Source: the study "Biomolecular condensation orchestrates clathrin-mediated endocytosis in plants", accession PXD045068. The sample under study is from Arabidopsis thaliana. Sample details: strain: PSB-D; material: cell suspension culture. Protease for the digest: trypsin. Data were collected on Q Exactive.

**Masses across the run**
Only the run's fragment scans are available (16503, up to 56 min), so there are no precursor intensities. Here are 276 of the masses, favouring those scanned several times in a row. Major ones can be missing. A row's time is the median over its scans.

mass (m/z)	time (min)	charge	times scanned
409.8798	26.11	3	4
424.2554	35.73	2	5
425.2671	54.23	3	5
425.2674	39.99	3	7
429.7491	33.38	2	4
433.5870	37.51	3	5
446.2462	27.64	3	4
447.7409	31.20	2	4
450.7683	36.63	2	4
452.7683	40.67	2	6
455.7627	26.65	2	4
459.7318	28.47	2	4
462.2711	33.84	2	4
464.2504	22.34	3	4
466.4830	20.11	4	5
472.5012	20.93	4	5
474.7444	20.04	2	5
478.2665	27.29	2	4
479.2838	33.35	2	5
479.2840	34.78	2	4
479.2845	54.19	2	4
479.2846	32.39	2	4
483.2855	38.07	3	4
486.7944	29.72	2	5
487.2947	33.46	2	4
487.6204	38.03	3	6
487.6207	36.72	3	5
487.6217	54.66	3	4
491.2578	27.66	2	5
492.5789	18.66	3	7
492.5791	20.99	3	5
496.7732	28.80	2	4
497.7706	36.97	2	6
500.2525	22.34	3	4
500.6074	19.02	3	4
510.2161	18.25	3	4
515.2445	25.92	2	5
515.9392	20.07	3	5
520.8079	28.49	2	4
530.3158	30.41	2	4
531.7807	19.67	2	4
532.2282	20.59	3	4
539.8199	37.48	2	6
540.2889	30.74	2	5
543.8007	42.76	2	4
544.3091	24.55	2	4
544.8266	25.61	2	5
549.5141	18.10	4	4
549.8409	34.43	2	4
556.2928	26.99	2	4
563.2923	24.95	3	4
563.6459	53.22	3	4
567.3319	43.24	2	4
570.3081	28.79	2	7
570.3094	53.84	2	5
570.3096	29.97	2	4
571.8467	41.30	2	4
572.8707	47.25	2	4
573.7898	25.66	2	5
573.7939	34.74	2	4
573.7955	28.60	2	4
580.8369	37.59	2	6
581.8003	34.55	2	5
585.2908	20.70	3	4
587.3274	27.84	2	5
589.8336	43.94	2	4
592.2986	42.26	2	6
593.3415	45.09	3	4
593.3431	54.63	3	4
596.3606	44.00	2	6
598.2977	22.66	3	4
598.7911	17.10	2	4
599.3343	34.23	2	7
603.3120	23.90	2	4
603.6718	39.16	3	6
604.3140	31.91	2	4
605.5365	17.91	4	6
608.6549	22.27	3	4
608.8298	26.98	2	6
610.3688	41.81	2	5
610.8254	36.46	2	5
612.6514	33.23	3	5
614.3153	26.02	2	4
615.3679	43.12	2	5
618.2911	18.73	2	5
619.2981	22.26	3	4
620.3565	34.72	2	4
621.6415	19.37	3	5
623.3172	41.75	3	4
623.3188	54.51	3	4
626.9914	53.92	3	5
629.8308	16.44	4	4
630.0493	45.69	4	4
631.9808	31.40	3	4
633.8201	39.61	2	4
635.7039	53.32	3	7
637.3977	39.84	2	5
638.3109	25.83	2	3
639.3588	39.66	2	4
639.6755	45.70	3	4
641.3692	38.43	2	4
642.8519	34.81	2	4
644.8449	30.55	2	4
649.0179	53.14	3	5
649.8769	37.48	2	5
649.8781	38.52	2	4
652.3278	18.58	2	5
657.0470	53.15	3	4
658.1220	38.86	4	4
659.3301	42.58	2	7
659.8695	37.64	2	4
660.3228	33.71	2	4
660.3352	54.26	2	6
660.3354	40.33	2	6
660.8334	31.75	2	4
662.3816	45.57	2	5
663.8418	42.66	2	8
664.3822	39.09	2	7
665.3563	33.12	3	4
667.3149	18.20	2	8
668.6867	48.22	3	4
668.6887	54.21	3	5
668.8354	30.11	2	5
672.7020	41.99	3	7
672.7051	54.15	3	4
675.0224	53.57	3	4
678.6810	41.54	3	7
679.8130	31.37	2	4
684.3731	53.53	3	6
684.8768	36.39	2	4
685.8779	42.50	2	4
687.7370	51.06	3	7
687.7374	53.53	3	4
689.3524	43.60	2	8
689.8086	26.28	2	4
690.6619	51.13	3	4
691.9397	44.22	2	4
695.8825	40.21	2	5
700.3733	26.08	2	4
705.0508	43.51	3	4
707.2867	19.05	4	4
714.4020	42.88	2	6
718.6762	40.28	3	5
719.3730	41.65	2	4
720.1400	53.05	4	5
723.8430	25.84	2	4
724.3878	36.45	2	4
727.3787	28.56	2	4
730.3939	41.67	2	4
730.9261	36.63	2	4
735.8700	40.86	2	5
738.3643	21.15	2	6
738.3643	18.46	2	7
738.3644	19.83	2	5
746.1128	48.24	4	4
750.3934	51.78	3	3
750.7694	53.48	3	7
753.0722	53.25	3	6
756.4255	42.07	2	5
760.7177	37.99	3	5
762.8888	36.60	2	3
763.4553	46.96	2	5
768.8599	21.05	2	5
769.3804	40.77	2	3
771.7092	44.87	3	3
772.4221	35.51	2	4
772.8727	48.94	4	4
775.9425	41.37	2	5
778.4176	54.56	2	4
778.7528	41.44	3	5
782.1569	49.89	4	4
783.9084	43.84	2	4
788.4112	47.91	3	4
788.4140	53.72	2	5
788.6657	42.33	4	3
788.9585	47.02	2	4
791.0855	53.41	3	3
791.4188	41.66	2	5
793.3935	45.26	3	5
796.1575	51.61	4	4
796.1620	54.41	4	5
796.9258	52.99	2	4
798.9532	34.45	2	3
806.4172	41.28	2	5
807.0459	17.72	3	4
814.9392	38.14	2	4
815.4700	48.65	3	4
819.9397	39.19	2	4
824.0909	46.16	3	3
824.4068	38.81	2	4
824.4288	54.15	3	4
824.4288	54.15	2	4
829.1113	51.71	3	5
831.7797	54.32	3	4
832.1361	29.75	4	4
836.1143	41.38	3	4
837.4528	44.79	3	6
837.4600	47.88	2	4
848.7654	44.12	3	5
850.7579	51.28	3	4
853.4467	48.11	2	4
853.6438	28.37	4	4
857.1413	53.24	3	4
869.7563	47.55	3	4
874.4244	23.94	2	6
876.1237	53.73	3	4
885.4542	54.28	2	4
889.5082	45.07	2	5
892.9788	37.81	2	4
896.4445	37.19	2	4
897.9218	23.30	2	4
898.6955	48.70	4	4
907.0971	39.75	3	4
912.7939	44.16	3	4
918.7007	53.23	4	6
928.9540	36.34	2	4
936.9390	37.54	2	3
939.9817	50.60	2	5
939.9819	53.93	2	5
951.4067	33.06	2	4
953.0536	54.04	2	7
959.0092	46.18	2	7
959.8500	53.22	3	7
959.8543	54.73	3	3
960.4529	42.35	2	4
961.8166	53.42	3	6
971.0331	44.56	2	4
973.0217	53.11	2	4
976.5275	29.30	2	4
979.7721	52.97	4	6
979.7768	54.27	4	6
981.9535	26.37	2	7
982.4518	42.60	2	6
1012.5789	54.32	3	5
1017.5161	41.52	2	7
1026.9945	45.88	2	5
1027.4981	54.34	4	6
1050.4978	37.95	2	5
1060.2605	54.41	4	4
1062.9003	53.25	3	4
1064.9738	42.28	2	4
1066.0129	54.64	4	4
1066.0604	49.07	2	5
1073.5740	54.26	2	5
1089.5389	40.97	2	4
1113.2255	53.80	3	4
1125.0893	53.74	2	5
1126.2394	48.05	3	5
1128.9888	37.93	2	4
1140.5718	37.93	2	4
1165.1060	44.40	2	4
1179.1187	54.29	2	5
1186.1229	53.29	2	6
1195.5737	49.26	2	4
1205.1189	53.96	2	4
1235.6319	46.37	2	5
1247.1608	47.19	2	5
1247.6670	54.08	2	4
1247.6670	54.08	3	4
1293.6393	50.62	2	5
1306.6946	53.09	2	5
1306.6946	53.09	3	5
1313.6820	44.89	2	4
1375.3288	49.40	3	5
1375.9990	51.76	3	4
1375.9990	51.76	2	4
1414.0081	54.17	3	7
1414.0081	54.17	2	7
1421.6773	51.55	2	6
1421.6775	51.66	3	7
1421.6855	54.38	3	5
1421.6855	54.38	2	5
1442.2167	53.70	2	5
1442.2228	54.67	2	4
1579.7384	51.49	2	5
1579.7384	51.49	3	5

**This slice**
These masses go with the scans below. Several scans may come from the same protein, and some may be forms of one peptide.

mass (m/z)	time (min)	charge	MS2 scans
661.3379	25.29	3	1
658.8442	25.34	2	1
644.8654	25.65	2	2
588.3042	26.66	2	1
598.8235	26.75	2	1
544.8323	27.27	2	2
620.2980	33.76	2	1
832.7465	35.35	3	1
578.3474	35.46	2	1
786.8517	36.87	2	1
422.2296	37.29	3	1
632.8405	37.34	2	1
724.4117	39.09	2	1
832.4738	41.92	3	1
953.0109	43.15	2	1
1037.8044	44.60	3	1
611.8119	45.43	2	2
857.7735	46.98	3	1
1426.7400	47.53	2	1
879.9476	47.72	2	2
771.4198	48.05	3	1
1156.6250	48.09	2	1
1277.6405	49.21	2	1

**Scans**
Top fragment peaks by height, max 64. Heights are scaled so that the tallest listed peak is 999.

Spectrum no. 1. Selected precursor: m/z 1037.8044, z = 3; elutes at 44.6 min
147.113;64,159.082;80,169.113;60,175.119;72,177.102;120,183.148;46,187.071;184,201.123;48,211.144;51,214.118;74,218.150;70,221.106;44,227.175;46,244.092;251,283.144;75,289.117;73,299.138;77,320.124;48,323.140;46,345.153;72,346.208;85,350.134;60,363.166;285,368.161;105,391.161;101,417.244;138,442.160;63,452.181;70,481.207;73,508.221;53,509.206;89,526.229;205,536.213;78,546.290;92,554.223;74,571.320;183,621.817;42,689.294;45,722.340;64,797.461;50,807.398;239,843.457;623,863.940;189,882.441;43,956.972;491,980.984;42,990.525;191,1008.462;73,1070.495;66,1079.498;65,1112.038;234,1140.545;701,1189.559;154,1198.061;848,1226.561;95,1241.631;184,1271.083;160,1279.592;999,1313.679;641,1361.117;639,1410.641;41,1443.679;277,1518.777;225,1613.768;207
Peptide matches:
1. GEGFYYDGFYGELGLSDNHFPSIEAGAAK | confident, 99%
Marked peaks:
147.113;64 y1,159.082;80 none,169.113;60 none,175.119;72 none,177.102;120 none,183.148;46 none,187.071;184 b2,201.123;48 y2-NH3,211.144;51 none,214.118;74 none,218.150;70 y2,221.106;44 none,227.175;46 none,244.092;251 b3,283.144;75 none,289.117;73 none,299.138;77 none,320.124;48 internal-DGF,323.140;46 none,345.153;72 none,346.208;85 y4,350.134;60 internal-YGE,363.166;285 a4,368.161;105 internal-GFY,391.161;101 b4,417.244;138 y5,442.160;63 internal-YYD,452.181;70 none,481.207;73 none,508.221;53 none,509.206;89 none,526.229;205 a5,536.213;78 b5-H2O,546.290;92 y6,554.223;74 b5,571.320;183 none,621.817;42 none,689.294;45 none,722.340;64 y14 2+,797.461;50 none,807.398;239 y16 2+,843.457;623 y9,863.940;189 y17 2+,882.441;43 none,956.972;491 y19 2+,980.984;42 none,990.525;191 y10,1008.462;73 none,1070.495;66 none,1079.498;65 none,1112.038;234 y21 2+,1140.545;701 y22 2+,1189.559;154 y23-NH3 2+,1198.061;848 y23 2+,1226.561;95 none,1241.631;184 y12,1271.083;160 y24-NH3 2+,1279.592;999 y24 2+,1313.679;641 none,1361.117;639 y25 2+,1410.641;41 none,1443.679;277 y14,1518.777;225 none,1613.768;207 none

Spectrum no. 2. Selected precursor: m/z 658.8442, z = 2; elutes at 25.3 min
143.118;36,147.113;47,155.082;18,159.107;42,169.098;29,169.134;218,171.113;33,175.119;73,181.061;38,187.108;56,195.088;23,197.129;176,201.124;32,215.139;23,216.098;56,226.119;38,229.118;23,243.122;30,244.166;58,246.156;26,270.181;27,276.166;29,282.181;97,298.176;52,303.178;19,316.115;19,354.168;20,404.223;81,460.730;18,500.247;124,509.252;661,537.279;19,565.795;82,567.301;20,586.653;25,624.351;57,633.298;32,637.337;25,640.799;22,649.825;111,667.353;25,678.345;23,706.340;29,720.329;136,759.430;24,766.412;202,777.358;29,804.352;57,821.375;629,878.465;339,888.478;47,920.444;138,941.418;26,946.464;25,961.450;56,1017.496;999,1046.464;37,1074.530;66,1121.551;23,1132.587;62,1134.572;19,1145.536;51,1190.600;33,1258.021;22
Peptide matches:
1. VSIPVTSNDASAR | confident, 99%
Marked peaks:
143.118;36 none,147.113;47 none,155.082;18 none,159.107;42 none,169.098;29 b2-H2O,169.134;218 internal-PV-CO,171.113;33 none,175.119;73 y1,181.061;38 none,187.108;56 b2,195.088;23 none,197.129;176 internal-PV,201.124;32 internal-SI,215.139;23 none,216.098;56 none,226.119;38 none,229.118;23 none,243.122;30 none,244.166;58 none,246.156;26 y2,270.181;27 none,276.166;29 none,282.181;97 b3-H2O,298.176;52 internal-SIP,303.178;19 none,316.115;19 none,354.168;20 none,404.223;81 y4,460.730;18 y9 2+,500.247;124 y10-H2O 2+,509.252;661 y10 2+,537.279;19 none,565.795;82 y11 2+,567.301;20 none,586.653;25 none,624.351;57 none,633.298;32 y6,637.337;25 none,640.799;22 none,649.825;111 none,667.353;25 none,678.345;23 none,706.340;29 none,720.329;136 y7,759.430;24 none,766.412;202 none,777.358;29 none,804.352;57 y8-NH3,821.375;629 y8,878.465;339 none,888.478;47 none,920.444;138 y9,941.418;26 none,946.464;25 none,961.450;56 none,1017.496;999 y10,1046.464;37 none,1074.530;66 none,1121.551;23 none,1132.587;62 none,1134.572;19 none,1145.536;51 none,1190.600;33 none,1258.021;22 none

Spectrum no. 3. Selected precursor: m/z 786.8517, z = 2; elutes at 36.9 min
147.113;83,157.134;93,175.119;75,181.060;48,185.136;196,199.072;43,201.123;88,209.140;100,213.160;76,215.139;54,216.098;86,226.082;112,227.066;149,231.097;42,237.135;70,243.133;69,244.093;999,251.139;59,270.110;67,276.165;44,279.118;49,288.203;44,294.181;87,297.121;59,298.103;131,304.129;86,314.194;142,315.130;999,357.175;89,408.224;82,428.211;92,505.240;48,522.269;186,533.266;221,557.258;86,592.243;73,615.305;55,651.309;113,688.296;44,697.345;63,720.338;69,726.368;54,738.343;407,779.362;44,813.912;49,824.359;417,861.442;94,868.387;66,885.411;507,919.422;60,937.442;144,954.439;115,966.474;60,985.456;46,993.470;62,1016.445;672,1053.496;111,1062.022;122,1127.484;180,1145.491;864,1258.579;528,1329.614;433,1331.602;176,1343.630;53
Peptide matches:
1. DQALEMFSENNFK | confident, 99%
Marked peaks:
147.113;83 y1,157.134;93 none,175.119;75 none,181.060;48 none,185.136;196 none,199.072;43 none,201.123;88 none,209.140;100 none,213.160;76 none,215.139;54 internal-LE-CO,216.098;86 a2,226.082;112 b2-H2O,227.066;149 b2-NH3,231.097;42 none,237.135;70 none,243.133;69 internal-LE,244.093;999 b2,251.139;59 none,270.110;67 none,276.165;44 none,279.118;49 internal-MF,288.203;44 none,294.181;87 y2,297.121;59 b3-H2O,298.103;131 b3-NH3,304.129;86 none,314.194;142 none,315.130;999 b3,357.175;89 none,408.224;82 y3,428.211;92 b4,505.240;48 y4-NH3,522.269;186 y4,533.266;221 none,557.258;86 b5,592.243;73 none,615.305;55 none,651.309;113 y5,688.296;44 b6,697.345;63 none,720.338;69 none,726.368;54 none,738.343;407 y6,779.362;44 none,813.912;49 none,824.359;417 none,861.442;94 none,868.387;66 y7-NH3,885.411;507 y7,919.422;60 none,937.442;144 none,954.439;115 none,966.474;60 none,985.456;46 none,993.470;62 none,1016.445;672 y8,1053.496;111 none,1062.022;122 none,1127.484;180 y9-H2O,1145.491;864 y9,1258.579;528 y10,1329.614;433 y11,1331.602;176 none,1343.630;53 none

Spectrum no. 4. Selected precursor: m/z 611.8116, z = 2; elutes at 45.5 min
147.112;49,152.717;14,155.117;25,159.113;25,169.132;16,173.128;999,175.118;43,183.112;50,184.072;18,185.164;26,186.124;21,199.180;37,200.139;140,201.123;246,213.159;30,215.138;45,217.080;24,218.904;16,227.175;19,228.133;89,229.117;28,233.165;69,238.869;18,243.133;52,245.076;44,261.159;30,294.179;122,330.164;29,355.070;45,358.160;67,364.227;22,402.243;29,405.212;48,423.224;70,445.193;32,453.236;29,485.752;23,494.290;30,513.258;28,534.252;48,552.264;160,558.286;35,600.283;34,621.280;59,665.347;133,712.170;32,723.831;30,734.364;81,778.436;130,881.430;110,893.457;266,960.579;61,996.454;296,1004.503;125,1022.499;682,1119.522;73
Peptide matches:
1. SIEDLLEEFK | confident, 99%
Marked peaks:
147.112;49 y1,152.717;14 none,155.117;25 none,159.113;25 none,169.132;16 none,173.128;999 a2,175.118;43 none,183.112;50 b2-H2O,184.072;18 none,185.164;26 none,186.124;21 none,199.180;37 internal-LL-CO,200.139;140 none,201.123;246 b2,213.159;30 none,215.138;45 internal-IE-CO,217.080;24 internal-ED-CO,218.904;16 none,227.175;19 internal-LL,228.133;89 none,229.117;28 internal-DL,233.165;69 none,238.869;18 none,243.133;52 internal-IE,245.076;44 internal-ED,261.159;30 none,294.179;122 y2,330.164;29 b3,355.070;45 none,358.160;67 internal-IED,364.227;22 none,402.243;29 none,405.212;48 y3-H2O,423.224;70 y3,445.193;32 b4,453.236;29 none,485.752;23 none,494.290;30 none,513.258;28 none,534.252;48 y4-H2O,552.264;160 y4,558.286;35 none,600.283;34 none,621.280;59 none,665.347;133 y5,712.170;32 none,723.831;30 none,734.364;81 none,778.436;130 y6,881.430;110 none,893.457;266 y7,960.579;61 none,996.454;296 none,1004.503;125 none,1022.499;682 y8,1119.522;73 none

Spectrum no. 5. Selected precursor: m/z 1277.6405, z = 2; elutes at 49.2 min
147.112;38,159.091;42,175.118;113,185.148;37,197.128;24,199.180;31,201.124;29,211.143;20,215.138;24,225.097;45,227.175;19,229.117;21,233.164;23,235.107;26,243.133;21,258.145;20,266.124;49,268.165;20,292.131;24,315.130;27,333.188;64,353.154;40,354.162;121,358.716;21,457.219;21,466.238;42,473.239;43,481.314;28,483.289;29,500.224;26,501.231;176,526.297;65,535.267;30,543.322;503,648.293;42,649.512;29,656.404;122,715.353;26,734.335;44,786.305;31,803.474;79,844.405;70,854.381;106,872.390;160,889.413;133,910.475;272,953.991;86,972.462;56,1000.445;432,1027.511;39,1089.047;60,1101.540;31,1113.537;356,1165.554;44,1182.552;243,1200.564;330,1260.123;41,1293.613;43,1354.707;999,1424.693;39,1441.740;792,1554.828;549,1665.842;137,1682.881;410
Peptide matches:
1. (pyro)-QELFFSHQLSPGSYFFLPLGTR | confident, 99%
Marked peaks:
147.112;38 none,159.091;42 none,175.118;113 y1,185.148;37 none,197.128;24 none,199.180;31 none,201.124;29 internal-LS,211.143;20 internal-LP,215.138;24 internal-EL-CO,225.097;45 internal-SH,227.175;19 none,229.117;21 none,233.164;23 none,235.107;26 internal-FS,243.133;21 internal-EL,258.145;20 none,266.124;49 internal-HQ,268.165;20 internal-PLG,292.131;24 none,315.130;27 none,333.188;64 y3,353.154;40 internal-SHQ,354.162;121 b3,358.716;21 none,457.219;21 none,466.238;42 internal-SHQL,473.239;43 a4,481.314;28 none,483.289;29 none,500.224;26 internal-FSHQ,501.231;176 b4,526.297;65 y5-NH3,535.267;30 none,543.322;503 y5,648.293;42 b5,649.512;29 none,656.404;122 y6,715.353;26 none,734.335;44 none,786.305;31 none,803.474;79 y7,844.405;70 none,854.381;106 b7-H2O,872.390;160 b7,889.413;133 none,910.475;272 y16 2+,953.991;86 y17 2+,972.462;56 none,1000.445;432 b8,1027.511;39 y18 2+,1089.047;60 none,1101.540;31 none,1113.537;356 b9,1165.554;44 none,1182.552;243 b10-H2O,1200.564;330 b10,1260.123;41 none,1293.613;43 none,1354.707;999 y12,1424.693;39 none,1441.740;792 y13,1554.828;549 y14,1665.842;137 y15-NH3,1682.881;410 y15

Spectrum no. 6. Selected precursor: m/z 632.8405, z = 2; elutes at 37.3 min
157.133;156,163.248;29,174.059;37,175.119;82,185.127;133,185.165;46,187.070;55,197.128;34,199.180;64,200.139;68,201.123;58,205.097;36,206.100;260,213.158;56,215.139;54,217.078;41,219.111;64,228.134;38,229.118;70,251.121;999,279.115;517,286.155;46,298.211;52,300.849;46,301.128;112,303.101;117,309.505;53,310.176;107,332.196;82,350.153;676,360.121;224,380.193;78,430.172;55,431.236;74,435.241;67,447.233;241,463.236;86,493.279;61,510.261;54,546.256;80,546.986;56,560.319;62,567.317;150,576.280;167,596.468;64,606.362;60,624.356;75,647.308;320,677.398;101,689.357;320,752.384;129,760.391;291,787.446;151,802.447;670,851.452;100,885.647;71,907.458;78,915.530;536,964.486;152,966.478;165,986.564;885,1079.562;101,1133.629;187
Peptide matches:
1. MFAILLEHYK | confident, 99%
Marked peaks:
157.133;156 internal-AI-CO,163.248;29 none,174.059;37 none,175.119;82 none,185.127;133 internal-AI,185.165;46 none,187.070;55 none,197.128;34 none,199.180;64 none,200.139;68 none,201.123;58 none,205.097;36 none,206.100;260 none,213.158;56 none,215.139;54 none,217.078;41 none,219.111;64 internal-FA,228.134;38 none,229.118;70 none,251.121;999 a2,279.115;517 b2,286.155;46 none,298.211;52 internal-AIL,300.849;46 none,301.128;112 internal-HY,303.101;117 none,309.505;53 none,310.176;107 y2,332.196;82 internal-FAI,350.153;676 b3,360.121;224 none,380.193;78 internal-LEH,430.172;55 internal-EHY,431.236;74 none,435.241;67 a4,447.233;241 y3,463.236;86 b4,493.279;61 internal-LLEH,510.261;54 none,546.256;80 none,546.986;56 none,560.319;62 none,567.317;150 y9 2+,576.280;167 y4,596.468;64 none,606.362;60 none,624.356;75 none,647.308;320 none,677.398;101 none,689.357;320 y5,752.384;129 none,760.391;291 none,787.446;151 none,802.447;670 y6,851.452;100 none,885.647;71 none,907.458;78 none,915.530;536 y7,964.486;152 none,966.478;165 none,986.564;885 y8,1079.562;101 none,1133.629;187 y9

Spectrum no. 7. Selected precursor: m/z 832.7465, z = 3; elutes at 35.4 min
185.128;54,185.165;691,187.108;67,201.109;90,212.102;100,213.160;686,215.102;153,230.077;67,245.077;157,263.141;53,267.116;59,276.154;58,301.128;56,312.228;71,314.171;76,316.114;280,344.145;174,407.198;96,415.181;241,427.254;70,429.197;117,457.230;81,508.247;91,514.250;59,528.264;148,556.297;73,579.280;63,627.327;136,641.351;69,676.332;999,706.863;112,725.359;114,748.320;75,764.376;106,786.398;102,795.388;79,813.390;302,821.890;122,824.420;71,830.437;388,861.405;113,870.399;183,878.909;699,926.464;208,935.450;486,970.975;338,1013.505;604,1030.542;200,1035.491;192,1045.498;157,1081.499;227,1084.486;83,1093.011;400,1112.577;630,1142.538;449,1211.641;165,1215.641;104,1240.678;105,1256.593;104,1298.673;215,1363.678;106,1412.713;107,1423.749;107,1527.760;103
Peptide matches:
1. LVVDEAINDDNSVVSLHPATMEK | confident, 99%
Marked peaks:
185.128;54 internal-AI,185.165;691 a2,187.108;67 internal-SV,201.109;90 none,212.102;100 none,213.160;686 b2,215.102;153 internal-VD,230.077;67 internal-ND,245.077;157 internal-DE,263.141;53 none,267.116;59 none,276.154;58 y2,301.128;56 none,312.228;71 b3,314.171;76 internal-VVD,316.114;280 internal-DEA,344.145;174 internal-VDE,407.198;96 y3,415.181;241 internal-VDEA,427.254;70 b4,429.197;117 internal-DEAI,457.230;81 none,508.247;91 y4,514.250;59 none,528.264;148 none,556.297;73 b5,579.280;63 y5,627.327;136 b6,641.351;69 none,676.332;999 y6,706.863;112 y13 2+,725.359;114 none,748.320;75 none,764.376;106 y14 2+,786.398;102 none,795.388;79 y7-H2O,813.390;302 y7,821.890;122 y15 2+,824.420;71 none,830.437;388 none,861.405;113 none,870.399;183 y16-NH3 2+,878.909;699 y16 2+,926.464;208 none,935.450;486 y17 2+,970.975;338 y18 2+,1013.505;604 y9,1030.542;200 none,1035.491;192 y19 2+,1045.498;157 none,1081.499;227 none,1084.486;83 y20-NH3 2+,1093.011;400 y20 2+,1112.577;630 y10,1142.538;449 y21 2+,1211.641;165 y11,1215.641;104 none,1240.678;105 none,1256.593;104 none,1298.673;215 y12,1363.678;106 none,1412.713;107 y13,1423.749;107 none,1527.760;103 none

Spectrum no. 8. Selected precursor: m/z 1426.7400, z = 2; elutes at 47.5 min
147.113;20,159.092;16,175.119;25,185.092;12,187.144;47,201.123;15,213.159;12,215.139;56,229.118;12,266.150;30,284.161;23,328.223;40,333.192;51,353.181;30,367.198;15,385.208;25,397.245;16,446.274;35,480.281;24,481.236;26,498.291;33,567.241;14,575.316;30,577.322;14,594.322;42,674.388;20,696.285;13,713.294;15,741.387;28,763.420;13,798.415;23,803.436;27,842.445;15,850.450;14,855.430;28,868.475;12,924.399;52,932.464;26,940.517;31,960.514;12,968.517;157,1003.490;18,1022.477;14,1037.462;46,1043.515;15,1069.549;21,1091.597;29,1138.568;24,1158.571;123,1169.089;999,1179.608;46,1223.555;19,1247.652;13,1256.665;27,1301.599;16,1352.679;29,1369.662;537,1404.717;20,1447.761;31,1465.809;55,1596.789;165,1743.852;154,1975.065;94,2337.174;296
Peptide matches:
1. TILSTPPASQLFGGIPNPEEEVELWK | confident, 99%
Marked peaks:
147.113;20 y1,159.092;16 imm. W,175.119;25 none,185.092;12 none,187.144;47 a2,201.123;15 internal-LS,213.159;12 none,215.139;56 b2,229.118;12 internal-EV,266.150;30 internal-PPA,284.161;23 none,328.223;40 b3,333.192;51 y2,353.181;30 internal-PPAS,367.198;15 internal-TPPA,385.208;25 none,397.245;16 b4-H2O,446.274;35 y3,480.281;24 none,481.236;26 none,498.291;33 b5-H2O,567.241;14 internal-PNPEE,575.316;30 y4,577.322;14 none,594.322;42 internal-PPASQL,674.388;20 y5,696.285;13 internal-PNPEEE,713.294;15 internal-PEEEVE,741.387;28 none,763.420;13 none,798.415;23 none,803.436;27 y6,842.445;15 none,850.450;14 none,855.430;28 none,868.475;12 b9,924.399;52 none,932.464;26 y7,940.517;31 none,960.514;12 none,968.517;157 none,1003.490;18 none,1022.477;14 none,1037.462;46 none,1043.515;15 none,1069.549;21 none,1091.597;29 none,1138.568;24 none,1158.571;123 y9,1169.089;999 y21 2+,1179.608;46 none,1223.555;19 none,1247.652;13 none,1256.665;27 none,1301.599;16 none,1352.679;29 none,1369.662;537 y11,1404.717;20 none,1447.761;31 none,1465.809;55 b15-H2O,1596.789;165 y14,1743.852;154 y15,1975.065;94 none,2337.174;296 y21

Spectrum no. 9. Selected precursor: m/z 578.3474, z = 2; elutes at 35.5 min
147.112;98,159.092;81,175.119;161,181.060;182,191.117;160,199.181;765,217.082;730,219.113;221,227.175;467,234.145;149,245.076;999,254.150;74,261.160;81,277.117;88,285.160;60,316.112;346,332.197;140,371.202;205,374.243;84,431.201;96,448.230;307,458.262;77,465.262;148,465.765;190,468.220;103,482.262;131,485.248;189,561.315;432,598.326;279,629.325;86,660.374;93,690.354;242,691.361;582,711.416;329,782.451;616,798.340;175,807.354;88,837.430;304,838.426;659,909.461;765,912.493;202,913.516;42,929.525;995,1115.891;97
Peptide matches:
1. LLFALLNHSK | confident, 99%
Marked peaks:
147.112;98 y1,159.092;81 none,175.119;161 none,181.060;182 none,191.117;160 none,199.181;765 a2,217.082;730 none,219.113;221 none,227.175;467 b2,234.145;149 y2,245.076;999 none,254.150;74 none,261.160;81 none,277.117;88 none,285.160;60 none,316.112;346 none,332.197;140 internal-LFA,371.202;205 y3,374.243;84 b3,431.201;96 none,448.230;307 none,458.262;77 none,465.262;148 y8 2+,465.765;190 none,468.220;103 y4-NH3,482.262;131 none,485.248;189 y4,561.315;432 none,598.326;279 y5,629.325;86 none,660.374;93 none,690.354;242 none,691.361;582 none,711.416;329 y6,782.451;616 y7,798.340;175 none,807.354;88 none,837.430;304 none,838.426;659 none,909.461;765 none,912.493;202 y8-NH3,913.516;42 none,929.525;995 y8,1115.891;97 none
Looks chimeric with: DEAFEIWSR (2+), giving 175.119 y1, 245.076 b2, 316.112 b3, 448.230 y3, 561.315 y4, 690.354 y5

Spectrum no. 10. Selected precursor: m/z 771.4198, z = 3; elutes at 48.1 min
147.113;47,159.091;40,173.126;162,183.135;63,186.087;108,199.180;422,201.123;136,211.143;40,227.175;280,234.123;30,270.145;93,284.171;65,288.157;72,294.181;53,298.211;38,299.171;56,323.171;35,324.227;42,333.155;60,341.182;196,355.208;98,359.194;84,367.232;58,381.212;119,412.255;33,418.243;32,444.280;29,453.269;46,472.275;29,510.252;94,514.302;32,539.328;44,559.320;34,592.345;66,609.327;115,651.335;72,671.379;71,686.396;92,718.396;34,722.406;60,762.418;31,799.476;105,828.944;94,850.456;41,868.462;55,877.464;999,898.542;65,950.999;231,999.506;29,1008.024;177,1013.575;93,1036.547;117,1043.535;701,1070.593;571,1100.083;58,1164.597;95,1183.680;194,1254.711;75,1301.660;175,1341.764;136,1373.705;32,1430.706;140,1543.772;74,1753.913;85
Peptide matches:
1. LLANFPLLEHQWQIVESFK | confident, 99%
Marked peaks:
147.113;47 y1,159.091;40 imm. W,173.126;162 none,183.135;63 none,186.087;108 internal-AN,199.180;422 a2,201.123;136 none,211.143;40 internal-PL,227.175;280 b2,234.123;30 none,270.145;93 none,284.171;65 none,288.157;72 none,294.181;53 y2,298.211;38 b3,299.171;56 internal-LAN,323.171;35 none,324.227;42 internal-PLL,333.155;60 internal-ANF,341.182;196 none,355.208;98 none,359.194;84 none,367.232;58 none,381.212;119 y3,412.255;33 b4,418.243;32 none,444.280;29 none,453.269;46 internal-PLLE,472.275;29 none,510.252;94 y4,514.302;32 none,539.328;44 none,559.320;34 b5,592.345;66 none,609.327;115 y5,651.335;72 y10 2+,671.379;71 none,686.396;92 none,718.396;34 none,722.406;60 y6,762.418;31 none,799.476;105 none,828.944;94 y13 2+,850.456;41 y7,868.462;55 y14-H2O 2+,877.464;999 y14 2+,898.542;65 none,950.999;231 y15 2+,999.506;29 y16-NH3 2+,1008.024;177 y16 2+,1013.575;93 none,1036.547;117 y8,1043.535;701 y17 2+,1070.593;571 none,1100.083;58 y18 2+,1164.597;95 y9,1183.680;194 none,1254.711;75 none,1301.660;175 y10,1341.764;136 none,1373.705;32 none,1430.706;140 y11,1543.772;74 y12,1753.913;85 y14

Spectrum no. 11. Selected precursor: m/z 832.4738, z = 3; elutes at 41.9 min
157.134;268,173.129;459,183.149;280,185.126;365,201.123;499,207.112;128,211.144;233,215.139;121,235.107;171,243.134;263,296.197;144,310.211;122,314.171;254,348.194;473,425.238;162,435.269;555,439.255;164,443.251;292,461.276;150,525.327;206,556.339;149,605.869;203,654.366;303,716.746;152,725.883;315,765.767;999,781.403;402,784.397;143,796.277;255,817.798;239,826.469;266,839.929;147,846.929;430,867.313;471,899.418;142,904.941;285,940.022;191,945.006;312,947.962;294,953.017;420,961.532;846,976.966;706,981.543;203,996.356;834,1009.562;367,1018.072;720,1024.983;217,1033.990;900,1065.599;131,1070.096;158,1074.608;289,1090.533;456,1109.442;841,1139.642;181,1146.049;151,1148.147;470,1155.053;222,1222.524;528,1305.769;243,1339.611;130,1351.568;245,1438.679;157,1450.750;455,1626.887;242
Peptide matches:
1. TVFIIGATNRPDIIDSALLRPGR | fairly confident, 90%
Marked peaks:
157.134;268 none,173.129;459 a2,183.149;280 none,185.126;365 none,201.123;499 b2,207.112;128 none,211.144;233 none,215.139;121 none,235.107;171 none,243.134;263 none,296.197;144 none,310.211;122 none,314.171;254 none,348.194;473 b3,425.238;162 none,435.269;555 y8 2+,439.255;164 internal-PDII,443.251;292 none,461.276;150 b4,525.327;206 none,556.339;149 none,605.869;203 y11 2+,654.366;303 none,716.746;152 y20 3+,725.883;315 none,765.767;999 y21 3+,781.403;402 none,784.397;143 none,796.277;255 none,817.798;239 none,826.469;266 p-H2O 3+,839.929;147 none,846.929;430 none,867.313;471 none,899.418;142 none,904.941;285 none,940.022;191 none,945.006;312 none,947.962;294 none,953.017;420 y18-NH3 2+,961.532;846 y18 2+,976.966;706 none,981.543;203 none,996.356;834 none,1009.562;367 y19-NH3 2+,1018.072;720 y19 2+,1024.983;217 none,1033.990;900 none,1065.599;131 y20-H2O 2+,1070.096;158 none,1074.608;289 y20 2+,1090.533;456 none,1109.442;841 none,1139.642;181 y21-NH3 2+,1146.049;151 none,1148.147;470 y21 2+,1155.053;222 none,1222.524;528 none,1305.769;243 none,1339.611;130 none,1351.568;245 none,1438.679;157 none,1450.750;455 none,1626.887;242 b15

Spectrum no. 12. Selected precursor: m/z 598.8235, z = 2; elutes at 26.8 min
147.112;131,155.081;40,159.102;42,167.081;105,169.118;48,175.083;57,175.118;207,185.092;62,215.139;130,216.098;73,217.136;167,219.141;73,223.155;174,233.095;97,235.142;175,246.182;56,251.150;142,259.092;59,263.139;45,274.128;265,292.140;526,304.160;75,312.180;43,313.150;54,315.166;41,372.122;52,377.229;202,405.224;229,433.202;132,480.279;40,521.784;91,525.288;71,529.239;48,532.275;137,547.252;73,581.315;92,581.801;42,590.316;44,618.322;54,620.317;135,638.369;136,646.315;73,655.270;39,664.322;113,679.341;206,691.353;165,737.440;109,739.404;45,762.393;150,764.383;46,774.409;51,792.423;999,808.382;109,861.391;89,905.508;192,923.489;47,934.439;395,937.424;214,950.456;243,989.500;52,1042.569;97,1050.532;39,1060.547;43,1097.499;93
Peptide matches:
1. GPHIPNTSFVK | confident, 99%
Marked peaks:
147.112;131 y1,155.081;40 b2,159.102;42 none,167.081;105 none,169.118;48 none,175.083;57 none,175.118;207 none,185.092;62 none,215.139;130 none,216.098;73 none,217.136;167 none,219.141;73 none,223.155;174 none,233.095;97 none,235.142;175 none,246.182;56 y2,251.150;142 none,259.092;59 none,263.139;45 none,274.128;265 b3-H2O,292.140;526 b3,304.160;75 none,312.180;43 none,313.150;54 internal-PNT,315.166;41 none,372.122;52 none,377.229;202 a4,405.224;229 b4,433.202;132 none,480.279;40 y4,521.784;91 y9 2+,525.288;71 none,529.239;48 none,532.275;137 none,547.252;73 internal-PNTSF,581.315;92 none,581.801;42 none,590.316;44 p-NH3 2+,618.322;54 none,620.317;135 none,638.369;136 none,646.315;73 internal-PNTSFV,655.270;39 none,664.322;113 none,679.341;206 none,691.353;165 none,737.440;109 none,739.404;45 none,762.393;150 none,764.383;46 none,774.409;51 y7-H2O,792.423;999 y7,808.382;109 none,861.391;89 none,905.508;192 y8,923.489;47 none,934.439;395 b9-NH3,937.424;214 none,950.456;243 none,989.500;52 none,1042.569;97 y9,1050.532;39 b10,1060.547;43 none,1097.499;93 none

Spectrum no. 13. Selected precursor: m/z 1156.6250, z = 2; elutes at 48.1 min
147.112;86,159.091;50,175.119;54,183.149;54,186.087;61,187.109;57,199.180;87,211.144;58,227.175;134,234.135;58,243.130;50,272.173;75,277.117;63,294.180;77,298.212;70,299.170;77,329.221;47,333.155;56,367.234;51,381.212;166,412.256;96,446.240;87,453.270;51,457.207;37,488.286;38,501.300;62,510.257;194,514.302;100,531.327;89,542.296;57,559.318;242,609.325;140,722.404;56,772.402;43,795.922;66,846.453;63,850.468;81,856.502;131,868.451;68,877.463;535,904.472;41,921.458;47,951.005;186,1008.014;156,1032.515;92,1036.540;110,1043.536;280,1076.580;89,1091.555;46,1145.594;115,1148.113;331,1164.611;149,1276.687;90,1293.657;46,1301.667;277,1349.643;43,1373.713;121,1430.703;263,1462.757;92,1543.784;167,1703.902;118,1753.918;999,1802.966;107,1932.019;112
The same neutral mass as scan 10, in a different charge state and at about the same time. Recurring here: scan 10's y10, y11, y12, y14, y14 2+, y15 2+, y16 2+ and y17 2+.
Peptide matches:
1. LLANFPLLEHQWQIVESFK | confident, 99%
Marked peaks:
147.112;86 y1,159.091;50 imm. W,175.119;54 none,183.149;54 internal-PL-CO,186.087;61 internal-AN,187.109;57 none,199.180;87 a2,211.144;58 internal-PL,227.175;134 b2,234.135;58 none,243.130;50 none,272.173;75 none,277.117;63 none,294.180;77 y2,298.212;70 b3,299.170;77 internal-LAN,329.221;47 none,333.155;56 internal-ANF,367.234;51 none,381.212;166 y3,412.256;96 b4,446.240;87 internal-LANF,453.270;51 internal-PLLE,457.207;37 none,488.286;38 none,501.300;62 none,510.257;194 y4,514.302;100 none,531.327;89 a5,542.296;57 b5-NH3,559.318;242 b5,609.325;140 y5,722.404;56 y6,772.402;43 y12 2+,795.922;66 b13 2+,846.453;63 none,850.468;81 y7,856.502;131 none,868.451;68 y14-H2O 2+,877.463;535 y14 2+,904.472;41 none,921.458;47 none,951.005;186 y15 2+,1008.014;156 y16 2+,1032.515;92 none,1036.540;110 y8,1043.536;280 y17 2+,1076.580;89 none,1091.555;46 y18-NH3 2+,1145.594;115 none,1148.113;331 p-NH3 2+,1164.611;149 y9,1276.687;90 b11,1293.657;46 none,1301.667;277 y10,1349.643;43 none,1373.713;121 none,1430.703;263 y11,1462.757;92 b12,1543.784;167 y12,1703.902;118 b14,1753.918;999 y14,1802.966;107 b15,1932.019;112 b16

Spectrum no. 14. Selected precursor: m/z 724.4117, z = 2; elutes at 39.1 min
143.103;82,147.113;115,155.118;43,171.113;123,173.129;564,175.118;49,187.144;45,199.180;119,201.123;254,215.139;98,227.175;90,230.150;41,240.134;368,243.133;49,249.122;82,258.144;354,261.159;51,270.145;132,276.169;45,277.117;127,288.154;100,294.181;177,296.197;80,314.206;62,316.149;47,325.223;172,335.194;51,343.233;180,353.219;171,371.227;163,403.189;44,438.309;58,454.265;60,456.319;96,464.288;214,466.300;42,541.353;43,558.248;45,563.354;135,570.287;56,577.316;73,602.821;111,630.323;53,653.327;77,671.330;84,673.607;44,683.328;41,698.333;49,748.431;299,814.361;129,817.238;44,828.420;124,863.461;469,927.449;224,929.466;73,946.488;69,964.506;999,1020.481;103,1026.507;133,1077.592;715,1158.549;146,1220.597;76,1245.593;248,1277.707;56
Peptide matches:
1. LGSILTDGQVGIFK | confident, 99%
Marked peaks:
143.103;82 none,147.113;115 y1,155.118;43 none,171.113;123 b2,173.129;564 internal-SI-CO,175.118;49 none,187.144;45 internal-LT-CO,199.180;119 internal-IL-CO,201.123;254 internal-SI,215.139;98 internal-LT,227.175;90 internal-IL,230.150;41 a3,240.134;368 b3-H2O,243.133;49 none,249.122;82 none,258.144;354 b3,261.159;51 internal-IF,270.145;132 none,276.169;45 y2-H2O,277.117;127 none,288.154;100 none,294.181;177 y2,296.197;80 internal-SIL-H2O,314.206;62 internal-SIL,316.149;47 none,325.223;172 none,335.194;51 none,343.233;180 a4,353.219;171 b4-H2O,371.227;163 b4,403.189;44 none,438.309;58 none,454.265;60 none,456.319;96 none,464.288;214 y4,466.300;42 b5-H2O,541.353;43 none,558.248;45 none,563.354;135 y5,570.287;56 none,577.316;73 none,602.821;111 none,630.323;53 none,653.327;77 none,671.330;84 none,673.607;44 none,683.328;41 none,698.333;49 none,748.431;299 y7,814.361;129 none,817.238;44 none,828.420;124 none,863.461;469 y8,927.449;224 none,929.466;73 none,946.488;69 none,964.506;999 y9,1020.481;103 none,1026.507;133 none,1077.592;715 y10,1158.549;146 none,1220.597;76 none,1245.593;248 none,1277.707;56 y12

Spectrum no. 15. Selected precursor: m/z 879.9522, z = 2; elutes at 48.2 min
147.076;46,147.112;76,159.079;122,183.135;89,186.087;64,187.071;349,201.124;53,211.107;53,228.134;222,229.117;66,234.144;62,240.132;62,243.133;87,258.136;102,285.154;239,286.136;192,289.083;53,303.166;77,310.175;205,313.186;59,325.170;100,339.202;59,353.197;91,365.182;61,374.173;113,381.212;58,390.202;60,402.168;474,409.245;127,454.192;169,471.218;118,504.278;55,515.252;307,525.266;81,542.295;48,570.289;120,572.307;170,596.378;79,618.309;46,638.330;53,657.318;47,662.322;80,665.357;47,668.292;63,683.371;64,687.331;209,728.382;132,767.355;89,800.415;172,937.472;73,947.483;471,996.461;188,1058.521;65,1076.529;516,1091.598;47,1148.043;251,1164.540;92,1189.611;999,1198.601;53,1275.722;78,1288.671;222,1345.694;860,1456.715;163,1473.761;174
Peptide matches:
1. GEVQGVLEFIDYVYK | confident, 99%
Marked peaks:
147.076;46 none,147.112;76 y1,159.079;122 none,183.135;89 none,186.087;64 internal-QG,187.071;349 b2,201.124;53 internal-EV-CO,211.107;53 internal-EV-H2O,228.134;222 internal-VQ,229.117;66 internal-EV,234.144;62 none,240.132;62 none,243.133;87 internal-LE,258.136;102 none,285.154;239 internal-VQG,286.136;192 b3,289.083;53 none,303.166;77 none,310.175;205 y2,313.186;59 none,325.170;100 none,339.202;59 none,353.197;91 none,365.182;61 none,374.173;113 none,381.212;58 none,390.202;60 internal-LEF,402.168;474 none,409.245;127 y3,454.192;169 b5-NH3,471.218;118 b5,504.278;55 none,515.252;307 none,525.266;81 none,542.295;48 a6,570.289;120 b6,572.307;170 y4,596.378;79 none,618.309;46 none,638.330;53 none,657.318;47 none,662.322;80 none,665.357;47 b7-H2O,668.292;63 none,683.371;64 b7,687.331;209 y5,728.382;132 y12-H2O 2+,767.355;89 none,800.415;172 y6,937.472;73 none,947.483;471 y7,996.461;188 none,1058.521;65 y8-H2O,1076.529;516 y8,1091.598;47 none,1148.043;251 none,1164.540;92 none,1189.611;999 y9,1198.601;53 none,1275.722;78 none,1288.671;222 y10,1345.694;860 y11,1456.715;163 y12-NH3,1473.761;174 y12

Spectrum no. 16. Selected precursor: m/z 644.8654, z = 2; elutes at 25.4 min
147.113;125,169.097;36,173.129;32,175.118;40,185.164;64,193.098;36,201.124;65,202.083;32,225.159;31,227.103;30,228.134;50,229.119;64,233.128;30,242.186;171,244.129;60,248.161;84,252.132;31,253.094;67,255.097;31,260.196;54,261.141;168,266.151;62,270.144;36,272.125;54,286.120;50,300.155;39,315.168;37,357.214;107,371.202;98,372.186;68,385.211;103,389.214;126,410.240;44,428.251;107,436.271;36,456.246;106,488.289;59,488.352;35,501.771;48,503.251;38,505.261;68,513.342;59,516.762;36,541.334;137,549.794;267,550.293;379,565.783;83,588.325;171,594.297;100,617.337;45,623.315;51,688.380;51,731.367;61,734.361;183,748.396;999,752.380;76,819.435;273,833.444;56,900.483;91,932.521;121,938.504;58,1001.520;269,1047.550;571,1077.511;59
Peptide matches:
1. LKDLAPYVQNK | confident, 99%
Marked peaks:
147.113;125 y1,169.097;36 internal-AP,173.129;32 none,175.118;40 none,185.164;64 none,193.098;36 none,201.124;65 internal-DL-CO,202.083;32 none,225.159;31 b2-NH3,227.103;30 none,228.134;50 internal-VQ,229.119;64 internal-DL,233.128;30 none,242.186;171 b2,244.129;60 y2-NH3,248.161;84 none,252.132;31 none,253.094;67 none,255.097;31 none,260.196;54 none,261.141;168 none,266.151;62 none,270.144;36 none,272.125;54 none,286.120;50 none,300.155;39 internal-DLA,315.168;37 none,357.214;107 b3,371.202;98 y3-H2O,372.186;68 y3-NH3,385.211;103 none,389.214;126 y3,410.240;44 none,428.251;107 internal-KDLA,436.271;36 none,456.246;106 none,488.289;59 none,488.352;35 none,501.771;48 none,503.251;38 none,505.261;68 none,513.342;59 a5,516.762;36 none,541.334;137 b5,549.794;267 none,550.293;379 none,565.783;83 none,588.325;171 y10 2+,594.297;100 none,617.337;45 none,623.315;51 none,688.380;51 none,731.367;61 y6-NH3,734.361;183 none,748.396;999 y6,752.380;76 none,819.435;273 y7,833.444;56 none,900.483;91 none,932.521;121 y8,938.504;58 none,1001.520;269 none,1047.550;571 y9,1077.511;59 none

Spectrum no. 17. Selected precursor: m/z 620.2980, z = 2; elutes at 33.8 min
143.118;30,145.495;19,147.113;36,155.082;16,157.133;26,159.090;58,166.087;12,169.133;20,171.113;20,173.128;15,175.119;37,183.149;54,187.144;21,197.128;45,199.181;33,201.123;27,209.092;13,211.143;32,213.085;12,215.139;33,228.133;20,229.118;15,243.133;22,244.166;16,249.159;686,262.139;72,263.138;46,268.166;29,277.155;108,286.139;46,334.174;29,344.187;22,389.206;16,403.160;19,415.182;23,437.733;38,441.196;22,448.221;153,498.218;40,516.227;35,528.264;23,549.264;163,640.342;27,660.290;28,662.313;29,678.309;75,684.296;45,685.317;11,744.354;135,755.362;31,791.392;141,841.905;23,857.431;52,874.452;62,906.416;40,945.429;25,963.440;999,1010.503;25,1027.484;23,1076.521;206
Peptide matches:
1. YLGDLETWDK | confident, 99%
Marked peaks:
143.118;30 internal-LG-CO,145.495;19 none,147.113;36 y1,155.082;16 none,157.133;26 none,159.090;58 imm. W,166.087;12 none,169.133;20 none,171.113;20 internal-LG,173.128;15 none,175.119;37 none,183.149;54 none,187.144;21 none,197.128;45 none,199.181;33 none,201.123;27 internal-DL-CO,209.092;13 none,211.143;32 none,213.085;12 none,215.139;33 internal-LE-CO,228.133;20 none,229.118;15 internal-DL,243.133;22 internal-LE,244.166;16 none,249.159;686 a2,262.139;72 y2,263.138;46 none,268.166;29 none,277.155;108 b2,286.139;46 internal-LGD,334.174;29 b3,344.187;22 none,389.206;16 none,403.160;19 internal-TWD,415.182;23 internal-GDLE,437.733;38 none,441.196;22 none,448.221;153 y3,498.218;40 none,516.227;35 none,528.264;23 none,549.264;163 y4,640.342;27 none,660.290;28 y5-H2O,662.313;29 none,678.309;75 y5,684.296;45 none,685.317;11 none,744.354;135 none,755.362;31 none,791.392;141 y6,841.905;23 none,857.431;52 none,874.452;62 none,906.416;40 y7,945.429;25 y8-H2O,963.440;999 y8,1010.503;25 none,1027.484;23 none,1076.521;206 y9

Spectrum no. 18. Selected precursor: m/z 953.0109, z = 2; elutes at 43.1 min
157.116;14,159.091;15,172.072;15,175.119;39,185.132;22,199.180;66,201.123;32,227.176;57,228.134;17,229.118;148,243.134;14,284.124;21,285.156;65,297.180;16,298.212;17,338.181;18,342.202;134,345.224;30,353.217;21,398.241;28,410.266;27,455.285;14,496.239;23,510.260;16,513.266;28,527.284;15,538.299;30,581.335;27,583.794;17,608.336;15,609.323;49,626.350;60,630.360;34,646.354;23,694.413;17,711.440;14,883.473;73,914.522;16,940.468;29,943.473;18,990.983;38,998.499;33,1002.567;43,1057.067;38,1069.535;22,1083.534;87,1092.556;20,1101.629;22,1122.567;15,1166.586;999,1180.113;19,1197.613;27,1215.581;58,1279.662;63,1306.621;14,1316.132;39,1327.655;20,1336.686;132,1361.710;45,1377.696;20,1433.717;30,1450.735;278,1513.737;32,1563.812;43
Peptide matches:
1. VELINGLPADMTITVYR | confident, 99%
Marked peaks:
157.116;14 none,159.091;15 none,172.072;15 internal-NG,175.119;39 y1,185.132;22 none,199.180;66 internal-LI-CO,201.123;32 a2,227.176;57 internal-LI,228.134;17 internal-IN,229.118;148 b2,243.134;14 internal-EL,284.124;21 internal-PAD,285.156;65 internal-ING,297.180;16 none,298.212;17 none,338.181;18 y2,342.202;134 b3,345.224;30 none,353.217;21 none,398.241;28 internal-LING,410.266;27 none,455.285;14 b4,496.239;23 none,510.260;16 none,513.266;28 none,527.284;15 none,538.299;30 y4,581.335;27 none,583.794;17 y10 2+,608.336;15 b6-H2O,609.323;49 b6-NH3,626.350;60 b6,630.360;34 none,646.354;23 none,694.413;17 none,711.440;14 none,883.473;73 y7,914.522;16 none,940.468;29 none,943.473;18 none,990.983;38 none,998.499;33 y8,1002.567;43 none,1057.067;38 none,1069.535;22 y9,1083.534;87 none,1092.556;20 none,1101.629;22 none,1122.567;15 none,1166.586;999 y10,1180.113;19 none,1197.613;27 none,1215.581;58 none,1279.662;63 y11,1306.621;14 none,1316.132;39 none,1327.655;20 none,1336.686;132 y12,1361.710;45 none,1377.696;20 none,1433.717;30 y13-NH3,1450.735;278 y13,1513.737;32 none,1563.812;43 y14

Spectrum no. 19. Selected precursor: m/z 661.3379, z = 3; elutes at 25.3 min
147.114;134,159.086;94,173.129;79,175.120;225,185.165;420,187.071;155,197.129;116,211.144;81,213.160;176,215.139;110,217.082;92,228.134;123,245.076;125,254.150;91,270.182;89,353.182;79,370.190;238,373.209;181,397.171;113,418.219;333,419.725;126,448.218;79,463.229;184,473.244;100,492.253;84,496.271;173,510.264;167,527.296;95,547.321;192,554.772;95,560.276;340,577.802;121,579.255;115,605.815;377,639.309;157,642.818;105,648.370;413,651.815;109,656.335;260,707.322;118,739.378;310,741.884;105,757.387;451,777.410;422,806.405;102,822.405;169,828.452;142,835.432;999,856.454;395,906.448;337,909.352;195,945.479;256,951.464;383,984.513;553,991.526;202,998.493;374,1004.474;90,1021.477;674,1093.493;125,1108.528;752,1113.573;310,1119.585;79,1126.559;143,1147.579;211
Peptide matches:
1. RELQETVQYPVEHPEK | confident, 99%
Marked peaks:
147.114;134 y1,159.086;94 none,173.129;79 none,175.120;225 none,185.165;420 none,187.071;155 none,197.129;116 internal-PV,211.144;81 none,213.160;176 none,215.139;110 none,217.082;92 none,228.134;123 internal-VQ,245.076;125 none,254.150;91 none,270.182;89 none,353.182;79 none,370.190;238 b6-H2O 2+,373.209;181 y3,397.171;113 none,418.219;333 y7 2+,419.725;126 b7-H2O 2+,448.218;79 none,463.229;184 internal-PVEH,473.244;100 none,492.253;84 y4-H2O,496.271;173 none,510.264;167 y4,527.296;95 b4,547.321;192 none,554.772;95 y9-H2O 2+,560.276;340 none,577.802;121 none,579.255;115 none,605.815;377 none,639.309;157 y5,642.818;105 none,648.370;413 none,651.815;109 none,656.335;260 b5,707.322;118 none,739.378;310 b6-H2O,741.884;105 none,757.387;451 b6,777.410;422 none,806.405;102 none,822.405;169 none,828.452;142 none,835.432;999 y7,856.454;395 b7,906.448;337 none,909.352;195 none,945.479;256 none,951.464;383 none,984.513;553 b8,991.526;202 none,998.493;374 y8,1004.474;90 none,1021.477;674 none,1093.493;125 none,1108.528;752 y9-H2O,1113.573;310 none,1119.585;79 a9,1126.559;143 y9,1147.579;211 b9

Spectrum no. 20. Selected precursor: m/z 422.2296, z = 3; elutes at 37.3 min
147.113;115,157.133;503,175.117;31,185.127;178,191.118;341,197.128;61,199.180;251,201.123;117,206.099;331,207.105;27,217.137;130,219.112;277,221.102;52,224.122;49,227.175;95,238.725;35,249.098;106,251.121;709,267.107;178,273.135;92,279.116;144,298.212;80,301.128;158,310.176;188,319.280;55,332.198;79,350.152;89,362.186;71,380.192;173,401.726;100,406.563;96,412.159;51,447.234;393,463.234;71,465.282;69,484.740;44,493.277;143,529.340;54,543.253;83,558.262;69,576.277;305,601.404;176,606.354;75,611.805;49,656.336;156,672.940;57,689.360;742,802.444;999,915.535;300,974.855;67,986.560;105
Same neutral mass as scan 6, in a different charge state and at about the same time. Recurring here: that scan's b4, y2, y3, y4, y5, y6, y7 and y8.
Peptide matches:
1. MFAILLEHYK | confident, 99%
Marked peaks:
147.113;115 y1,157.133;503 internal-AI-CO,175.117;31 none,185.127;178 internal-AI,191.118;341 internal-FA-CO,197.128;61 none,199.180;251 internal-IL-CO,201.123;117 none,206.099;331 none,207.105;27 none,217.137;130 none,219.112;277 internal-FA,221.102;52 none,224.122;49 y3 2+,227.175;95 internal-IL,238.725;35 none,249.098;106 internal-EH-H2O,251.121;709 a2,267.107;178 internal-EH,273.135;92 internal-HY-CO,279.116;144 b2,298.212;80 internal-AIL,301.128;158 internal-HY,310.176;188 y2,319.280;55 none,332.198;79 internal-FAI,350.152;89 b3,362.186;71 none,380.192;173 internal-LEH,401.726;100 y6 2+,406.563;96 none,412.159;51 none,447.234;393 y3,463.234;71 b4,465.282;69 none,484.740;44 none,493.277;143 internal-LLEH,529.340;54 none,543.253;83 internal-LEHY,558.262;69 y4-H2O,576.277;305 y4,601.404;176 none,606.354;75 none,611.805;49 none,656.336;156 none,672.940;57 none,689.360;742 y5,802.444;999 y6,915.535;300 y7,974.855;67 none,986.560;105 y8

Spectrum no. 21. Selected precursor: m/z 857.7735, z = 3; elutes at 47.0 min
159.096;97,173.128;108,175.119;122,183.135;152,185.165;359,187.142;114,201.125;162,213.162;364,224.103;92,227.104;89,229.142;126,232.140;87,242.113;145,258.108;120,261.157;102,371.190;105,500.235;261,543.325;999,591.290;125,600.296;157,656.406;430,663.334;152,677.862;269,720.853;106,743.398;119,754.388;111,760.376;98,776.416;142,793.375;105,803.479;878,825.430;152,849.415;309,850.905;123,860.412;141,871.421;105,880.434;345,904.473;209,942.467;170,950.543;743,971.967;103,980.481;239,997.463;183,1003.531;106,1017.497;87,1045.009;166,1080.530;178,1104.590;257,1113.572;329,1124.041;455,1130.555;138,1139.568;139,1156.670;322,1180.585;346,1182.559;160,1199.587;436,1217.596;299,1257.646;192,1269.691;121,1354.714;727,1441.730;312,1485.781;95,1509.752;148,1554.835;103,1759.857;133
Against scan 5, this peptide measures about 17.03 Da heavier. The peaks in common include that scan's y1, y5, y6, y7, y12, y13 and y14. Moved by the same mass: scan 5's b3 to 371.190, b9 to 1130.555, b10 to 1217.596.
Peptide matches:
1. QELFFSHQLSPGSYFFLPLGTR | confident, 99%
Marked peaks:
159.096;97 none,173.128;108 none,175.119;122 y1,183.135;152 none,185.165;359 none,187.142;114 none,201.125;162 none,213.162;364 none,224.103;92 internal-SPG-H2O,227.104;89 none,229.142;126 none,232.140;87 none,242.113;145 internal-SPG,258.108;120 b2,261.157;102 internal-LF,371.190;105 b3,500.235;261 b8-H2O 2+,543.325;999 y5,591.290;125 none,600.296;157 b10-H2O 2+,656.406;430 y6,663.334;152 none,677.862;269 y12 2+,720.853;106 b13-H2O 2+,743.398;119 none,754.388;111 none,760.376;98 none,776.416;142 none,793.375;105 none,803.479;878 y7,825.430;152 none,849.415;309 none,850.905;123 none,860.412;141 none,871.421;105 b7-H2O,880.434;345 none,904.473;209 none,942.467;170 none,950.543;743 y8,971.967;103 none,980.481;239 none,997.463;183 none,1003.531;106 none,1017.497;87 none,1045.009;166 none,1080.530;178 none,1104.590;257 none,1113.572;329 none,1124.041;455 none,1130.555;138 b9,1139.568;139 b20-H2O 2+,1156.670;322 none,1180.585;346 none,1182.559;160 none,1199.587;436 b10-H2O,1217.596;299 b10,1257.646;192 y11,1269.691;121 none,1354.714;727 y12,1441.730;312 y13,1485.781;95 none,1509.752;148 none,1554.835;103 y14,1759.857;133 none

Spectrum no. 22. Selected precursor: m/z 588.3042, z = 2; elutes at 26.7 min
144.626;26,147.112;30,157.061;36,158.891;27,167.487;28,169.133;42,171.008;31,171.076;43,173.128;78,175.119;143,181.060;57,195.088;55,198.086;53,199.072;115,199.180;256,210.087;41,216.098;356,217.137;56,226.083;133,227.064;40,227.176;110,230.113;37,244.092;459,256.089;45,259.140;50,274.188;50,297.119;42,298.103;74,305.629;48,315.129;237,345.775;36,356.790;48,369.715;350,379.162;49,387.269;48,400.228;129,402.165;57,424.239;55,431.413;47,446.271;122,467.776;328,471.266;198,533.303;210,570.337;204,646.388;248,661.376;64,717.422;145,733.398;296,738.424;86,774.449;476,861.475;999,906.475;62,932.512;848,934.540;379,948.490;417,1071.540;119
Peptide matches:
1. NEASGALSGLTR | confident, 99%
Marked peaks:
144.626;26 none,147.112;30 none,157.061;36 none,158.891;27 none,167.487;28 none,169.133;42 none,171.008;31 none,171.076;43 none,173.128;78 none,175.119;143 y1,181.060;57 none,195.088;55 none,198.086;53 none,199.072;115 none,199.180;256 none,210.087;41 none,216.098;356 a2,217.137;56 none,226.083;133 b2-H2O,227.064;40 b2-NH3,227.176;110 none,230.113;37 none,244.092;459 b2,256.089;45 none,259.140;50 y2-NH3,274.188;50 none,297.119;42 b3-H2O,298.103;74 b3-NH3,305.629;48 none,315.129;237 b3,345.775;36 none,356.790;48 none,369.715;350 none,379.162;49 none,387.269;48 none,400.228;129 none,402.165;57 b4,424.239;55 none,431.413;47 none,446.271;122 y4,467.776;328 none,471.266;198 none,533.303;210 y5,570.337;204 none,646.388;248 y6,661.376;64 none,717.422;145 y7,733.398;296 none,738.424;86 none,774.449;476 y8,861.475;999 y9,906.475;62 none,932.512;848 y10,934.540;379 none,948.490;417 none,1071.540;119 none

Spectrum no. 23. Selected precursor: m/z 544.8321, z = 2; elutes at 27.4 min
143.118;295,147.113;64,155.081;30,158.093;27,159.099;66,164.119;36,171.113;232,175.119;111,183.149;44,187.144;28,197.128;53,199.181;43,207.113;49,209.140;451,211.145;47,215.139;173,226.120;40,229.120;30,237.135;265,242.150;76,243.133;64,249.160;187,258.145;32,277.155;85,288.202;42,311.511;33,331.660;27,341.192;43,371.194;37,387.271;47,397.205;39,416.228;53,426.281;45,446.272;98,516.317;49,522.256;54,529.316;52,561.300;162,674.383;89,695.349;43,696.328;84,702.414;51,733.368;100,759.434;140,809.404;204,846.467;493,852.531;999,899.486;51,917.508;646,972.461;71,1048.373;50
Peptide matches:
1. HVPLILGSPR | fairly confident, 90%
Marked peaks:
143.118;295 none,147.113;64 none,155.081;30 none,158.093;27 y1-NH3,159.099;66 none,164.119;36 none,171.113;232 none,175.119;111 y1,183.149;44 none,187.144;28 none,197.128;53 none,199.181;43 none,207.113;49 none,209.140;451 a2,211.145;47 none,215.139;173 none,226.120;40 none,229.120;30 none,237.135;265 b2,242.150;76 none,243.133;64 none,249.160;187 none,258.145;32 internal-LGS,277.155;85 none,288.202;42 none,311.511;33 none,331.660;27 none,341.192;43 y3-H2O,371.194;37 none,387.271;47 none,397.205;39 none,416.228;53 y4,426.281;45 none,446.272;98 none,516.317;49 none,522.256;54 none,529.316;52 y5,561.300;162 none,674.383;89 none,695.349;43 none,696.328;84 none,702.414;51 none,733.368;100 none,759.434;140 none,809.404;204 none,846.467;493 none,852.531;999 y8,899.486;51 none,917.508;646 none,972.461;71 none,1048.373;50 none

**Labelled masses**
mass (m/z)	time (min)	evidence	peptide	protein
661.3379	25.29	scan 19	RELQETVQYPVEHPEK	CDC48A (or a close relative)
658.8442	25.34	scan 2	VSIPVTSNDASAR	COG1
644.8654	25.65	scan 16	LKDLAPYVQNK	COG1
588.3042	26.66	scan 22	NEASGALSGLTR	THRRS
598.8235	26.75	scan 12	GPHIPNTSFVK	THRRS
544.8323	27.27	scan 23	HVPLILGSPR	COG1
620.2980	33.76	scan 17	YLGDLETWDK	THRRS
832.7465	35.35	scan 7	LVVDEAINDDNSVVSLHPATMEK	CDC48A
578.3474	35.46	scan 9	LLFALLNHSK	COG1
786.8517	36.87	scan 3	DQALEMFSENNFK	THRRS
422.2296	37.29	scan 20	MFAILLEHYK	THRRS (or a close relative)
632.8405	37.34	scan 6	MFAILLEHYK	THRRS (or a close relative)
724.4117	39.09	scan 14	LGSILTDGQVGIFK	COG1
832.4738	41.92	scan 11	TVFIIGATNRPDIIDSALLRPGR	CDC48A (or a close relative)
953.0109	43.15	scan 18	VELINGLPADMTITVYR	THRRS
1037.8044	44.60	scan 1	GEGFYYDGFYGELGLSDNHFPSIEAGAAK	THRRS
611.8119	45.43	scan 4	SIEDLLEEFK	THRRS
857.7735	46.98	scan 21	QELFFSHQLSPGSYFFLPLGTR	THRRS
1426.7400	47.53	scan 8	TILSTPPASQLFGGIPNPEEEVELWK	COG1
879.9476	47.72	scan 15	GEVQGVLEFIDYVYK	THRRS
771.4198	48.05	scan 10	LLANFPLLEHQWQIVESFK	COG1
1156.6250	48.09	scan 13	LLANFPLLEHQWQIVESFK	COG1
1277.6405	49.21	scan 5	(pyro)-QELFFSHQLSPGSYFFLPLGTR	THRRS

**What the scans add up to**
- Scans 1, 3, 4, 5, 6, 12, 15, 17, 18, 20, 21 and 22: 10 peptides of Threonine--tRNA ligase, mitochondrial 1 (THRRS, O04630). These scans cover residues 174-202, 218-247, 257-267, 324-345, 437-448, 468-482, 499-508, 594-603 and 693-702 of its 709 residues. 1 of the peptides could also come from a close relative.
- Scans 2, 8, 9, 10, 13, 14, 16 and 23: 7 peptides of Conserved oligomeric Golgi complex subunit 1 (COG1, Q9FFF3). These scans cover residues 182-200, 301-326, 556-566, 614-633, 974-986 and 1024-1037 of its 1068 residues.
- Scans 7, 11 and 19: 3 peptides of Cell division control protein 48 homolog A (CDC48A, P54609). These scans cover residues 30-52, 490-505 and 620-642 of its 809 residues. 2 of the peptides could also come from a close relative.